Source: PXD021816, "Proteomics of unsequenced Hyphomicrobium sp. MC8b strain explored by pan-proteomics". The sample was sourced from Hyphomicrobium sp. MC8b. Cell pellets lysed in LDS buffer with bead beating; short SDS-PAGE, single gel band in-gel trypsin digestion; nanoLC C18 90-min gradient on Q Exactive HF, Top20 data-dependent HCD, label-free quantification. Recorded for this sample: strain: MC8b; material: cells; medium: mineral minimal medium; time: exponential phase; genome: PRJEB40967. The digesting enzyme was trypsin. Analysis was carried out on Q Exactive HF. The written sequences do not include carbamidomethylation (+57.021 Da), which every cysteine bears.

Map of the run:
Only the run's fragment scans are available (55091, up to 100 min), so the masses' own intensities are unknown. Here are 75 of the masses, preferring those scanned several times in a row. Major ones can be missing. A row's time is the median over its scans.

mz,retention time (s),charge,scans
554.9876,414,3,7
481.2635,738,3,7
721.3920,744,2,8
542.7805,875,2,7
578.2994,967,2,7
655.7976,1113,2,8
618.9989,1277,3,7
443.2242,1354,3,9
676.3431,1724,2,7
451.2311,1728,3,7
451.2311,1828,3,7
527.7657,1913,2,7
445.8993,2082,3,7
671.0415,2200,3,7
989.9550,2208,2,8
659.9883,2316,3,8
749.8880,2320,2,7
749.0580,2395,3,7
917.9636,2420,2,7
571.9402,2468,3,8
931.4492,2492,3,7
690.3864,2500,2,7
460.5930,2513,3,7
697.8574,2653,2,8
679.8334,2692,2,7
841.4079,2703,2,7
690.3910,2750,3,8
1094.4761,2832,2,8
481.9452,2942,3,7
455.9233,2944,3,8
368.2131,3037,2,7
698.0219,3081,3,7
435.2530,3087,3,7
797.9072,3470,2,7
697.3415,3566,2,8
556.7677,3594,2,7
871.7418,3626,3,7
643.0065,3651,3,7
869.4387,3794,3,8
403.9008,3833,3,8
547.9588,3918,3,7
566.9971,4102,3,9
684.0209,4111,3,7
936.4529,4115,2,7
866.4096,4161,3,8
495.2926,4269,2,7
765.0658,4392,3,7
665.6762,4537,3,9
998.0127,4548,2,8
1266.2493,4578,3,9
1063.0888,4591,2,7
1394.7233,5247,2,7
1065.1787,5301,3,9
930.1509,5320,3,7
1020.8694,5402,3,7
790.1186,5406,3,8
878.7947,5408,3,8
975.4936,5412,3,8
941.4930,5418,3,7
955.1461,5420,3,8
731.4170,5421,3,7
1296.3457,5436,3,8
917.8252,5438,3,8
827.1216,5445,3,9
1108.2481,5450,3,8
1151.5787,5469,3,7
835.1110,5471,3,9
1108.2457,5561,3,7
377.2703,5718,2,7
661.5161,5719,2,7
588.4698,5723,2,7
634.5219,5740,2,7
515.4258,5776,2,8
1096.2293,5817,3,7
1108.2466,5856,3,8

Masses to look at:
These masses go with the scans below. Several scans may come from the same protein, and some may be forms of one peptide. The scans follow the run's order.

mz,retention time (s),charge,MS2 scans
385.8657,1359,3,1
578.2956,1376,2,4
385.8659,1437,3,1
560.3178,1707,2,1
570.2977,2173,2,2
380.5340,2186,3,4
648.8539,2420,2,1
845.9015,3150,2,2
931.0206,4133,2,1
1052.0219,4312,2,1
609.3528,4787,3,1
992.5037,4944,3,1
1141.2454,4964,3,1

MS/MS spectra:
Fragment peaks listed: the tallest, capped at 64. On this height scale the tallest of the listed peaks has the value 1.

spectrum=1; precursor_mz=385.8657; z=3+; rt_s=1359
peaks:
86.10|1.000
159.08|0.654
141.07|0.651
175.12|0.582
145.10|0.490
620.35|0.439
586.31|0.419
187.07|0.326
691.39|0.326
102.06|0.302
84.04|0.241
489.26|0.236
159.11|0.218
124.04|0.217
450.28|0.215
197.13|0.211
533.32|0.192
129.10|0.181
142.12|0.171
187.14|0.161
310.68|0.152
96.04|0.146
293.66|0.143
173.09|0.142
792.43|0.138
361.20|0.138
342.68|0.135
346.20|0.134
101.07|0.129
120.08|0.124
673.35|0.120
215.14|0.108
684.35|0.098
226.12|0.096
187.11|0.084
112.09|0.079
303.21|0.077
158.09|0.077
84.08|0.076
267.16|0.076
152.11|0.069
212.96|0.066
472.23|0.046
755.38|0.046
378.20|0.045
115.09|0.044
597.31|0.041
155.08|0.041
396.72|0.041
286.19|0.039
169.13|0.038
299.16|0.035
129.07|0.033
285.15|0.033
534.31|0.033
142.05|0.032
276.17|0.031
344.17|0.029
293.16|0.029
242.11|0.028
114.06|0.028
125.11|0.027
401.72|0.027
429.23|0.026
What each peak is: 84.04 -> imm E-H2O; 84.08 -> imm K-NH3; 86.10 -> imm L/I; 102.06 -> imm E; 112.09 -> imm R-NH3; 120.08 -> imm F; 158.09 -> y1-NH3; 159.08 -> a2; 175.12 -> y1; 187.07 -> b2; 267.16 -> y4-CH4SO(2+); 286.19 -> y2-NH3; 299.16 -> y4(2+); 303.21 -> y2; 310.68 -> y5-CH4SO(2+); 342.68 -> y5(2+); 346.20 -> y6-CH4SO(2+); 378.20 -> y6(2+); 450.28 -> y3; 533.32 -> y4-CH4SO; 597.31 -> y4; 620.35 -> y5-CH4SO; 684.35 -> y5; 691.39 -> y6-CH4SO; 755.38 -> y6; 792.43 -> y7-CH4SO
Plausible peptides: {"GELTASM(ox)FKR": "confident"}

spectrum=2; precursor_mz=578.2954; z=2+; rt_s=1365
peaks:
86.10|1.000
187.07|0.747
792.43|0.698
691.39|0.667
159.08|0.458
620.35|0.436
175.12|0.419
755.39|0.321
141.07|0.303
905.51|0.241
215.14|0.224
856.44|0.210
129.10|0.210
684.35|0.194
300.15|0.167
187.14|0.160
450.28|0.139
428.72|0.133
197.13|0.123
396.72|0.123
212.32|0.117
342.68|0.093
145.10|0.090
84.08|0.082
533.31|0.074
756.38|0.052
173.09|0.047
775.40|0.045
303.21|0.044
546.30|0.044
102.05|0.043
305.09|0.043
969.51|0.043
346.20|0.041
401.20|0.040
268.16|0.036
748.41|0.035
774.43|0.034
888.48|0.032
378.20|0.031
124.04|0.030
Same neutral mass as scan 1, in a different charge state and at about the same time. The peaks in common include that scan's b2, y1, y2, y3, y5, y5(2+), y6 and y6(2+).
What each peak is: 84.08 -> imm K-NH3; 86.10 -> imm L/I; 102.05 -> imm E; 145.10 -> internal TA-CO; 159.08 -> a2; 173.09 -> internal TA; 175.12 -> y1; 187.07 -> b2; 187.14 -> internal LT-CO; 197.13 -> internal LT-H2O; 215.14 -> internal LT; 300.15 -> b3; 303.21 -> y2; 342.68 -> y5(2+); 346.20 -> y6-CH4SO(2+); 378.20 -> y6(2+); 396.72 -> y7-CH4SO(2+); 401.20 -> b4; 428.72 -> y7(2+); 450.28 -> y3; 546.30 -> parent-CH4SO(2+); 620.35 -> y5-CH4SO; 684.35 -> y5; 691.39 -> y6-CH4SO; 755.39 -> y6; 792.43 -> y7-CH4SO; 856.44 -> y7; 969.51 -> y8
Plausible peptides: {"GELTASM(ox)FKR": "confident"}

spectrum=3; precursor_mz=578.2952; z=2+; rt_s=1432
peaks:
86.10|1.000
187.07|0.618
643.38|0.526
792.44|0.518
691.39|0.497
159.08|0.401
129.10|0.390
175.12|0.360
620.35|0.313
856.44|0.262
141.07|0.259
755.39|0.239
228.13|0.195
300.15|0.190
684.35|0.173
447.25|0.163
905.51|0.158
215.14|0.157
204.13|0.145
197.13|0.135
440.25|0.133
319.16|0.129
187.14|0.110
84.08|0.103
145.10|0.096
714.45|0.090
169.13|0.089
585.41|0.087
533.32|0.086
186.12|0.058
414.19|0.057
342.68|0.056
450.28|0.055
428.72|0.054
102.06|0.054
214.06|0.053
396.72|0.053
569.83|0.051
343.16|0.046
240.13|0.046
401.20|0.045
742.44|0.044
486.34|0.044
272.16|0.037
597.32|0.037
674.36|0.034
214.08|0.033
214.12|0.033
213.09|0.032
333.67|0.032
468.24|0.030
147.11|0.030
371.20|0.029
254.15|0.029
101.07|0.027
The same precursor as scan 2. Shared peaks include scan 2's b4, y1, y3, y5, y5(2+), y6, y7 and y7(2+).
What each peak is: 84.08 -> imm K-NH3; 86.10 -> imm L/I; 102.06 -> imm E; 159.08 -> a2; 175.12 -> y1; 187.07 -> b2; 187.14 -> internal LT-CO; 197.13 -> internal LT-H2O; 215.14 -> internal LT; 272.16 -> a3; 300.15 -> b3; 333.67 -> y5-H2O(2+); 342.68 -> y5(2+); 396.72 -> y7-CH4SO(2+); 401.20 -> b4; 428.72 -> y7(2+); 450.28 -> y3; 533.32 -> y4-CH4SO; 597.32 -> y4; 620.35 -> y5-CH4SO; 684.35 -> y5; 691.39 -> y6-CH4SO; 755.39 -> y6; 792.44 -> y7-CH4SO; 856.44 -> y7
Plausible peptides: {"GELTASM(ox)FKR": "confident"}

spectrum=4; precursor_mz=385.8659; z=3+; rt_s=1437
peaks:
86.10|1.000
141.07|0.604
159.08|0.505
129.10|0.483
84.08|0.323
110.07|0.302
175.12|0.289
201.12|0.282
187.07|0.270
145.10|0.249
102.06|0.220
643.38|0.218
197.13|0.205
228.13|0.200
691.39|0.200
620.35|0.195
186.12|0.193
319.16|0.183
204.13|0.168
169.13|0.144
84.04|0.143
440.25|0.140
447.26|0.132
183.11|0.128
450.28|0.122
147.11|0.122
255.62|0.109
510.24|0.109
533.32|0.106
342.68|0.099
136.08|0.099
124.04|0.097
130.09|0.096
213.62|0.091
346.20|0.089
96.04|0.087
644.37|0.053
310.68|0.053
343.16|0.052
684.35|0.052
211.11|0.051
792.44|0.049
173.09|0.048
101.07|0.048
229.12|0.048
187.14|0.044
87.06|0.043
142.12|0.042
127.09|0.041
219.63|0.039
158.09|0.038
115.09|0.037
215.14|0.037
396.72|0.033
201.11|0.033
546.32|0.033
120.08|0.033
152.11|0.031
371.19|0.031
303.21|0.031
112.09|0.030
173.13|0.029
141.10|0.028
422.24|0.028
The same neutral mass as scan 3, at another charge and at about the same time. Recurring here: scan 3's b2, y1, y3, y5 and y5(2+).
What each peak is: 84.04 -> imm E-H2O; 84.08 -> imm K-NH3; 86.10 -> imm L/I; 102.06 -> imm E; 112.09 -> imm R-NH3; 120.08 -> imm F; 158.09 -> y1-NH3; 159.08 -> a2; 175.12 -> y1; 187.07 -> b2; 303.21 -> y2; 310.68 -> y5-CH4SO(2+); 342.68 -> y5(2+); 450.28 -> y3; 510.24 -> internal SM(ox)FK; 533.32 -> y4-CH4SO; 620.35 -> y5-CH4SO; 684.35 -> y5; 691.39 -> y6-CH4SO; 792.44 -> y7-CH4SO
Plausible peptides: {"GELTASM(ox)FKR": "confident"}

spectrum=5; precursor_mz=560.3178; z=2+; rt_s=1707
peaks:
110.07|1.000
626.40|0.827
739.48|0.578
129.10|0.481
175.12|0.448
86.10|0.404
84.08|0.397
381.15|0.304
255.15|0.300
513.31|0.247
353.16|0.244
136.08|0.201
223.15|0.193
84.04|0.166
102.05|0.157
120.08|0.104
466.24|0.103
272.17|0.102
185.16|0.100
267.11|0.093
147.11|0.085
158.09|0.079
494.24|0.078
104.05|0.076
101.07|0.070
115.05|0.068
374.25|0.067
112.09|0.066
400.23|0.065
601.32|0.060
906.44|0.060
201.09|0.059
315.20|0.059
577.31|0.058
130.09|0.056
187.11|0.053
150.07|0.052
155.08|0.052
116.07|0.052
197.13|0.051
What each peak is: 84.04 -> imm E-H2O; 86.10 -> imm L/I; 101.07 -> imm Q; 102.05 -> imm E; 110.07 -> imm H; 112.09 -> imm R-NH3; 115.05 -> b2; 158.09 -> y1-NH3; 175.12 -> y1; 255.15 -> y2-NH3; 267.11 -> internal EH; 272.17 -> y2; 353.16 -> a4; 381.15 -> b4; 400.23 -> y3; 466.24 -> a5; 494.24 -> b5; 513.31 -> y4; 626.40 -> y5; 739.48 -> y6
Plausible peptides: {"GGEHILLQPR": "confident"}
From: Two component transcriptional regulator, winged helix family (SAMN04488557_4198, A0A1I7NWZ6, Hyphomicrobium facile)

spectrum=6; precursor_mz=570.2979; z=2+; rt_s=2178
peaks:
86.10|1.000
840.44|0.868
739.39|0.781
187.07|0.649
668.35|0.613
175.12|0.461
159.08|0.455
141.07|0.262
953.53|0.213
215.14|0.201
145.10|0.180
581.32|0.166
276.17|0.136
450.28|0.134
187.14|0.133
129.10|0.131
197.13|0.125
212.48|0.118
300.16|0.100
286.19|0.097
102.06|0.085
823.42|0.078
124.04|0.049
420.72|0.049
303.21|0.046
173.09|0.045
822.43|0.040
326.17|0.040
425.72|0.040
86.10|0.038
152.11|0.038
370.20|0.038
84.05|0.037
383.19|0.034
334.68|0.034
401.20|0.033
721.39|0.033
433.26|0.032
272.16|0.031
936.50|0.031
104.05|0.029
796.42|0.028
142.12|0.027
Against scan 1, this peptide measures about 15.99 Da lighter. Shared peaks include scan 1's b2, y1, y2 and y3. Shifted by that mass, divided by the ion's charge: scan 1's y4 to 581.32, y5 to 668.35, y5(2+) to 334.68, y6 to 739.39, y6(2+) to 370.20.
What each peak is: 84.05 -> imm E-H2O; 86.10 -> imm L/I; 102.06 -> imm E; 104.05 -> imm M; 145.10 -> internal TA-CO; 159.08 -> a2; 173.09 -> internal TA; 175.12 -> y1; 187.07 -> b2; 187.14 -> internal LT-CO; 197.13 -> internal LT-H2O; 215.14 -> internal LT; 272.16 -> a3; 276.17 -> internal FK; 286.19 -> y2-NH3; 300.16 -> b3; 303.21 -> y2; 326.17 -> y5-NH3(2+); 334.68 -> y5(2+); 370.20 -> y6(2+); 383.19 -> b4-H2O; 401.20 -> b4; 420.72 -> y7(2+); 433.26 -> y3-NH3; 450.28 -> y3; 581.32 -> y4; 668.35 -> y5; 721.39 -> y6-H2O; 739.39 -> y6; 822.43 -> y7-H2O; 823.42 -> y7-NH3; 840.44 -> y7; 936.50 -> y8-NH3; 953.53 -> y8
Plausible peptides: {"GELTASMFKR": "confident"}

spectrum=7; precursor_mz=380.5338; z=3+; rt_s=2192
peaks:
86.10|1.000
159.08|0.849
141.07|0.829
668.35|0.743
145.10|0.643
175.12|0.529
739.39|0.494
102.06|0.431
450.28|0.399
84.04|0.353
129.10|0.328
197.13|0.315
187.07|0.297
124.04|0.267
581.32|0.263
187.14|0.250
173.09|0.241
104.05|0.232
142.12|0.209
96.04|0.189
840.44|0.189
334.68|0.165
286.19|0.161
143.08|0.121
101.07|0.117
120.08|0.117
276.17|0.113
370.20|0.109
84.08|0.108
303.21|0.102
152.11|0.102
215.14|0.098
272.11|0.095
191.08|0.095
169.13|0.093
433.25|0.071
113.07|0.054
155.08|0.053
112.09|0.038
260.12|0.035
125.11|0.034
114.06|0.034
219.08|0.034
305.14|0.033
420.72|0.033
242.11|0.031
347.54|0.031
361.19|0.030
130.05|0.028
The same neutral mass as scan 6, in a different charge state and at about the same time. Recurring here: that scan's y3, y4, y5, y5(2+), y6, y6(2+), y7 and y7(2+).
What each peak is: 84.04 -> imm E-H2O; 84.08 -> imm K-NH3; 86.10 -> imm L/I; 102.06 -> imm E; 104.05 -> imm M; 112.09 -> imm R-NH3; 120.08 -> imm F; 145.10 -> internal TA-CO; 152.11 -> y2(2+); 155.08 -> internal TA-H2O; 159.08 -> a2; 173.09 -> internal TA; 175.12 -> y1; 187.07 -> b2; 187.14 -> internal LT-CO; 191.08 -> internal SM-CO; 197.13 -> internal LT-H2O; 215.14 -> internal LT; 219.08 -> internal SM; 242.11 -> internal TAS-H2O; 260.12 -> internal TAS; 276.17 -> internal FK; 286.19 -> y2-NH3; 303.21 -> y2; 334.68 -> y5(2+); 361.19 -> y6-H2O(2+); 370.20 -> y6(2+); 420.72 -> y7(2+); 433.25 -> y3-NH3; 450.28 -> y3; 581.32 -> y4; 668.35 -> y5; 739.39 -> y6; 840.44 -> y7
Plausible peptides: {"GELTASMFKR": "confident"}

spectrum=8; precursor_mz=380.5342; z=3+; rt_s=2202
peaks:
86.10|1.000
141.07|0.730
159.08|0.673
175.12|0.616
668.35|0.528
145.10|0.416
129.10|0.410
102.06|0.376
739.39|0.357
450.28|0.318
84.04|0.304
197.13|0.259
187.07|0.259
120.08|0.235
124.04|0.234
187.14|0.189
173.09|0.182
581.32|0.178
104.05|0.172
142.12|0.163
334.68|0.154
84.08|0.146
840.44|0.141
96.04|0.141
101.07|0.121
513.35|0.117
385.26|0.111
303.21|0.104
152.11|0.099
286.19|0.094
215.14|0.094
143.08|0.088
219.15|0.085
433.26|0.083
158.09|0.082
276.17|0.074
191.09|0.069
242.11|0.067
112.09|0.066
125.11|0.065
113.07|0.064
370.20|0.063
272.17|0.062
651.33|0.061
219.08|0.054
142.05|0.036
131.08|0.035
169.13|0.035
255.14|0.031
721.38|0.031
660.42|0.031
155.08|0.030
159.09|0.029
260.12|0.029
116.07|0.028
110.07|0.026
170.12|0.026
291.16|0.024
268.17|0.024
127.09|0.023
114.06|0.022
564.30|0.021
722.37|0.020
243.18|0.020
Same neutral mass as scan 6, in a different charge state and at about the same time. The peaks in common include that scan's y2, y3, y4, y5, y5(2+), y6, y6(2+) and y7.
What each peak is: 84.04 -> imm E-H2O; 84.08 -> imm K-NH3; 86.10 -> imm L/I; 102.06 -> imm E; 104.05 -> imm M; 112.09 -> imm R-NH3; 120.08 -> imm F; 145.10 -> internal TA-CO; 155.08 -> internal TA-H2O; 158.09 -> y1-NH3; 159.08 -> a2; 173.09 -> internal TA; 175.12 -> y1; 187.07 -> b2; 187.14 -> internal LT-CO; 191.09 -> internal SM-CO; 197.13 -> internal LT-H2O; 215.14 -> internal LT; 219.08 -> internal SM; 242.11 -> internal TAS-H2O; 260.12 -> internal TAS; 276.17 -> internal FK; 286.19 -> y2-NH3; 291.16 -> y4(2+); 303.21 -> y2; 334.68 -> y5(2+); 370.20 -> y6(2+); 433.26 -> y3-NH3; 450.28 -> y3; 564.30 -> y4-NH3; 581.32 -> y4; 651.33 -> y5-NH3; 668.35 -> y5; 721.38 -> y6-H2O; 722.37 -> y6-NH3; 739.39 -> y6; 840.44 -> y7
Plausible peptides: {"GELTASMFKR": "confident"}

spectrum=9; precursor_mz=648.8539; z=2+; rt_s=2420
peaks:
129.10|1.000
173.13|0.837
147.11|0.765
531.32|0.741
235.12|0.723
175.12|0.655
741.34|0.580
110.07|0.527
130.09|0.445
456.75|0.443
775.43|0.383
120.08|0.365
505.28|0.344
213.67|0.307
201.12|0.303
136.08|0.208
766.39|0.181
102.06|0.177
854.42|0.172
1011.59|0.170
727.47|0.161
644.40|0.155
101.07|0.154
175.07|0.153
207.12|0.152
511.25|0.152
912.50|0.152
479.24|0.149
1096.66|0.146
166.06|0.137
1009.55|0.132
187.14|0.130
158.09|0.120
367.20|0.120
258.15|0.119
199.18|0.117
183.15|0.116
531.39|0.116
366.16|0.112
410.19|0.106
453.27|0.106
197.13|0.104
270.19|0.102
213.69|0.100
What each peak is: 110.07 -> imm H; 129.10 -> y1-H2O; 130.09 -> y1-NH3; 147.11 -> y1; 175.07 -> b2; 367.20 -> b4-H2O; 456.75 -> y8(2+); 479.24 -> internal LPHM; 505.28 -> y9(2+); 531.32 -> y5; 644.40 -> y6; 766.39 -> b7; 775.43 -> y7; 912.50 -> y8; 1009.55 -> y9
Plausible peptides: {"SSLPHMLPSTVK": "confident"}

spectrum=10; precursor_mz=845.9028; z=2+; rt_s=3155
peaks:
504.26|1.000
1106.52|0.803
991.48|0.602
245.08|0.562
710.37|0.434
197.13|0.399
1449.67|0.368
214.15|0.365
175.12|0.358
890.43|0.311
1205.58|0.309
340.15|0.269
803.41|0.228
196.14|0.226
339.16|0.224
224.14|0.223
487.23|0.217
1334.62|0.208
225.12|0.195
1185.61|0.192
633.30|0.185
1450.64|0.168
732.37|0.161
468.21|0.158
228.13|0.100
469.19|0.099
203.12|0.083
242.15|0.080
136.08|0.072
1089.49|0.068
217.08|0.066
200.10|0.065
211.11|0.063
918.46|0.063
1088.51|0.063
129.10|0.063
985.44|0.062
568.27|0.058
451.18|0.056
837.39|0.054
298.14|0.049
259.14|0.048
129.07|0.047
What each peak is: 175.12 -> y1; 214.15 -> a2; 217.08 -> internal DT; 224.14 -> b2-H2O; 225.12 -> b2-NH3; 242.15 -> b2; 245.08 -> internal DE; 259.14 -> y2-NH3; 339.16 -> b3-H2O; 340.15 -> b3-NH3; 468.21 -> b4-H2O; 469.19 -> b4-NH3; 487.23 -> y4-NH3; 504.26 -> y4; 633.30 -> y5; 732.37 -> y6; 803.41 -> y7; 837.39 -> parent-NH3(2+); 890.43 -> y8; 991.48 -> y9; 1088.51 -> y10-H2O; 1089.49 -> y10-NH3; 1106.52 -> y10; 1205.58 -> y11; 1334.62 -> y12; 1449.67 -> y13
Plausible peptides: {"QLDEVDTSAVEPMTR": "confident"}
From: Aspartyl/glutamyl-tRNA(Asn/Gln) amidotransferase subunit C (gatC, N0B595, Hyphomicrobium denitrificans)

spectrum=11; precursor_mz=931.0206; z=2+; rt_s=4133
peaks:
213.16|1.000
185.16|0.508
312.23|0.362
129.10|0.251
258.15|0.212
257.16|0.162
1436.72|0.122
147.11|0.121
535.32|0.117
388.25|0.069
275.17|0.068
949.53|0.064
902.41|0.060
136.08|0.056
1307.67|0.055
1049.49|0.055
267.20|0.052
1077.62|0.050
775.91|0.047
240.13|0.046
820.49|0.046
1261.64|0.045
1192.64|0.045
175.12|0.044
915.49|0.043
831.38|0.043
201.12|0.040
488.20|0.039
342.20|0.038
What each peak is: 129.10 -> y1-H2O; 147.11 -> y1; 185.16 -> a2; 213.16 -> b2; 257.16 -> y2-H2O; 258.15 -> y2-NH3; 275.17 -> y2; 312.23 -> b3; 342.20 -> internal VIE; 388.25 -> y3; 488.20 -> internal EDDK; 535.32 -> y4; 820.49 -> y7; 949.53 -> y8; 1077.62 -> y9; 1192.64 -> y10; 1307.67 -> y11; 1436.72 -> y12
Plausible peptides: {"VLVIEDDKETALFLQK": "confident"}
From: Two component transcriptional regulator, winged helix family (SAMN04488557_4198, A0A1I7NWZ6, Hyphomicrobium facile)

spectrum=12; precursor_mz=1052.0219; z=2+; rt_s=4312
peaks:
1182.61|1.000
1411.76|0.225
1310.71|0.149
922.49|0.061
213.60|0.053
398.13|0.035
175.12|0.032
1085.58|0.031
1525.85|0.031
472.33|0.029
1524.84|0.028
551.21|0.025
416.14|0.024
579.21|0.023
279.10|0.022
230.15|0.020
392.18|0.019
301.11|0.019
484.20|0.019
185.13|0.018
What each peak is: 175.12 -> y1; 185.13 -> internal LA; 230.15 -> internal TK; 279.10 -> internal DY; 301.11 -> b4; 392.18 -> internal DYL; 398.13 -> b5-H2O; 416.14 -> b5; 472.33 -> y4; 551.21 -> a6; 579.21 -> b6; 922.49 -> y8; 1182.61 -> y10; 1310.71 -> y11; 1411.76 -> y12; 1524.84 -> y13; 1525.85 -> y13 isotope
Plausible peptides: {"AGGDDYLTKPYAYSELLAR": "confident"}
From: Two component transcriptional regulator, winged helix family (SAMN04488557_4198, A0A1I7NWZ6, Hyphomicrobium facile)

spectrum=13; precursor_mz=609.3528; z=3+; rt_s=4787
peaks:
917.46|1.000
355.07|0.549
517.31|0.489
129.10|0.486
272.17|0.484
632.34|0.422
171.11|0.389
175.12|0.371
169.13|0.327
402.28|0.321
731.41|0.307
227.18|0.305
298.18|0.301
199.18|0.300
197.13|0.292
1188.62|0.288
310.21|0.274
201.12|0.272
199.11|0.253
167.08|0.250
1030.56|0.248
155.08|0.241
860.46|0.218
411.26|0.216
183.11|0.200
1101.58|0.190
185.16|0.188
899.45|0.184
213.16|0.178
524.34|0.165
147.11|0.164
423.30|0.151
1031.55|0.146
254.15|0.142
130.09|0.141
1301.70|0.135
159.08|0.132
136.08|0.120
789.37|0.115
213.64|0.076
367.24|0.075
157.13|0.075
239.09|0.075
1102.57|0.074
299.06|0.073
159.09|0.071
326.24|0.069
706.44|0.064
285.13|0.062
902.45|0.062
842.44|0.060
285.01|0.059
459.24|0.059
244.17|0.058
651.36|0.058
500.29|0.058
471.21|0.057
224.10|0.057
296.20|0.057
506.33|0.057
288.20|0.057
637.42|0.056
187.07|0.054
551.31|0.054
What each peak is: 129.10 -> y1-H2O; 130.09 -> y1-NH3; 147.11 -> y1; 159.08 -> internal SA; 169.13 -> internal PV-CO; 171.11 -> a2; 183.11 -> internal LS-H2O; 185.16 -> internal VL-CO; 187.07 -> internal GE; 197.13 -> internal PV; 199.11 -> b2; 199.18 -> internal LI-CO; 201.12 -> internal LS; 213.16 -> internal VL; 227.18 -> internal LI; 298.18 -> b3; 310.21 -> internal PVL; 326.24 -> internal VLI; 402.28 -> y3; 411.26 -> b4; 423.30 -> internal PVLI; 459.24 -> y8(2+); 500.29 -> y4-NH3; 506.33 -> b5-H2O; 517.31 -> y4; 524.34 -> b5; 632.34 -> y5; 637.42 -> b6; 651.36 -> y12(2+); 706.44 -> b7-H2O; 731.41 -> y6; 842.44 -> y7-H2O; 860.46 -> y7; 899.45 -> y8-H2O; 917.46 -> y8; 1030.56 -> y9; 1101.58 -> y10; 1188.62 -> y11; 1301.70 -> y12
Plausible peptides: {"TPVLILSALGEVDDRVK via the M+1 peak": "confident"}
From: Two component transcriptional regulator, winged helix family (SAMN04488557_4198, A0A1I7NWZ6, Hyphomicrobium facile)

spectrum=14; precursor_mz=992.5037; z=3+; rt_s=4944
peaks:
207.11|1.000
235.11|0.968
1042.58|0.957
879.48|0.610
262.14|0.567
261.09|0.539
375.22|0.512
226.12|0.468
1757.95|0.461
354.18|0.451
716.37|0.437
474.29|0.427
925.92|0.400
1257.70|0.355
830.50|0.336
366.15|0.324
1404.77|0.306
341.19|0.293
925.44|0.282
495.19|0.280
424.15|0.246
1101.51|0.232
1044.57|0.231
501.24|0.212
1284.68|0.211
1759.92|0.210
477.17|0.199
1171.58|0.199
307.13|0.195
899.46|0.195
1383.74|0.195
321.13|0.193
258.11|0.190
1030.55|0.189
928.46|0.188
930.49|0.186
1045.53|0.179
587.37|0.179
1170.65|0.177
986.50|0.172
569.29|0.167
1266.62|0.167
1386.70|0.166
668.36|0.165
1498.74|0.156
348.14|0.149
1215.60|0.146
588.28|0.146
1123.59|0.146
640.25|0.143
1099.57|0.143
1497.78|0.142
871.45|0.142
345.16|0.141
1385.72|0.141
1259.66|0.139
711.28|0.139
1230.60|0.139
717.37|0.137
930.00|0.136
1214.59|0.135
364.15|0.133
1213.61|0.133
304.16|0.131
What each peak is: 207.11 -> a2; 226.12 -> internal PQ; 235.11 -> b2; 261.09 -> internal ME; 262.14 -> y2; 345.16 -> internal AWS; 348.14 -> b3-H2O; 354.18 -> internal PQQ; 364.15 -> internal EYA; 366.15 -> b3; 375.22 -> y3; 424.15 -> internal MEY; 474.29 -> y4; 477.17 -> b4-H2O; 495.19 -> b4; 501.24 -> internal PQQF; 569.29 -> internal PDGSVI; 587.37 -> y5; 588.28 -> internal PQQFS; 640.25 -> b5-H2O; 711.28 -> b6-H2O; 716.37 -> internal PQQFSK; 830.50 -> y8; 879.48 -> y16(2+); 930.00 -> y17(2+); 930.49 -> y17(2+) isotope; 1042.58 -> y10; 1170.65 -> y11; 1257.70 -> y12; 1404.77 -> y13; 1757.95 -> y16
Plausible peptides: {"SFMEYAWSLTPQQFSKPDGSVIVIDK via the M+2 peak": "confident"}
From: Uncharacterized protein (SAMN04488557_1175, A0A1I7N383, Hyphomicrobium facile)

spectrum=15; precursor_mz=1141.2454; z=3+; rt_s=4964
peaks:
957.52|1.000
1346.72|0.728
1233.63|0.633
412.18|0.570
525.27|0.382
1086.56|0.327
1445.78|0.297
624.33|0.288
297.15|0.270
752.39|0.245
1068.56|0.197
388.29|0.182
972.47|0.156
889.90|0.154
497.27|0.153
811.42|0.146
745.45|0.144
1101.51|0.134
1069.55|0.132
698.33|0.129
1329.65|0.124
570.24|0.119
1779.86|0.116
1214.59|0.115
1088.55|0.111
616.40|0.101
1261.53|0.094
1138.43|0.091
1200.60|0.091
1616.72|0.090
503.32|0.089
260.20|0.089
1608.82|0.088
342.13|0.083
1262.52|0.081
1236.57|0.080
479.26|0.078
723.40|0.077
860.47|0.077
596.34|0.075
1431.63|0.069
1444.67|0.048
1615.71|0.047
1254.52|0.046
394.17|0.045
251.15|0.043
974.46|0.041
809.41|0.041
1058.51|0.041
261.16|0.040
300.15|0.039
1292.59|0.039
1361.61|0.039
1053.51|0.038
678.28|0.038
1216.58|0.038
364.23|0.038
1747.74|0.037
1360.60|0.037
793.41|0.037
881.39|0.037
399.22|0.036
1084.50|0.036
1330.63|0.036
What each peak is: no assignments
Plausible peptides: unidentified

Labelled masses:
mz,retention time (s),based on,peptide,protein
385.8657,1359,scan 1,GELTASM(ox)FKR,-
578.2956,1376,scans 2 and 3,GELTASM(ox)FKR,-
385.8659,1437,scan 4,GELTASM(ox)FKR,-
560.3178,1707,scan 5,GGEHILLQPR,"Two component transcriptional regulator, winged helix family (A0A1I7NWZ6)"
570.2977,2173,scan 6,GELTASMFKR,-
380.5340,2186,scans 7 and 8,GELTASMFKR,-
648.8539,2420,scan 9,SSLPHMLPSTVK,-
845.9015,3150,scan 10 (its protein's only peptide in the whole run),QLDEVDTSAVEPMTR,gatC (rests on one peptide)
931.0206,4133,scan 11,VLVIEDDKETALFLQK,"Two component transcriptional regulator, winged helix family (A0A1I7NWZ6)"
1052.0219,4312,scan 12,AGGDDYLTKPYAYSELLAR,"Two component transcriptional regulator, winged helix family (A0A1I7NWZ6)"
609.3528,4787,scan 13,TPVLILSALGEVDDRVK via the M+1 peak,"Two component transcriptional regulator, winged helix family (A0A1I7NWZ6)"
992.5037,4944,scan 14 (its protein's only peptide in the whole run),SFMEYAWSLTPQQFSKPDGSVIVIDK via the M+2 peak,Uncharacterized protein (A0A1I7N383) (rests on one peptide)
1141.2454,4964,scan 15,not assigned,-

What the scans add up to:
- Scans 5, 11, 12 and 13: 4 peptides of Two component transcriptional regulator, winged helix family (SAMN04488557_4198, A0A1I7NWZ6, Hyphomicrobium facile). These scans cover residues 39-54, 109-125, 129-147 and 181-190 of its 262 residues.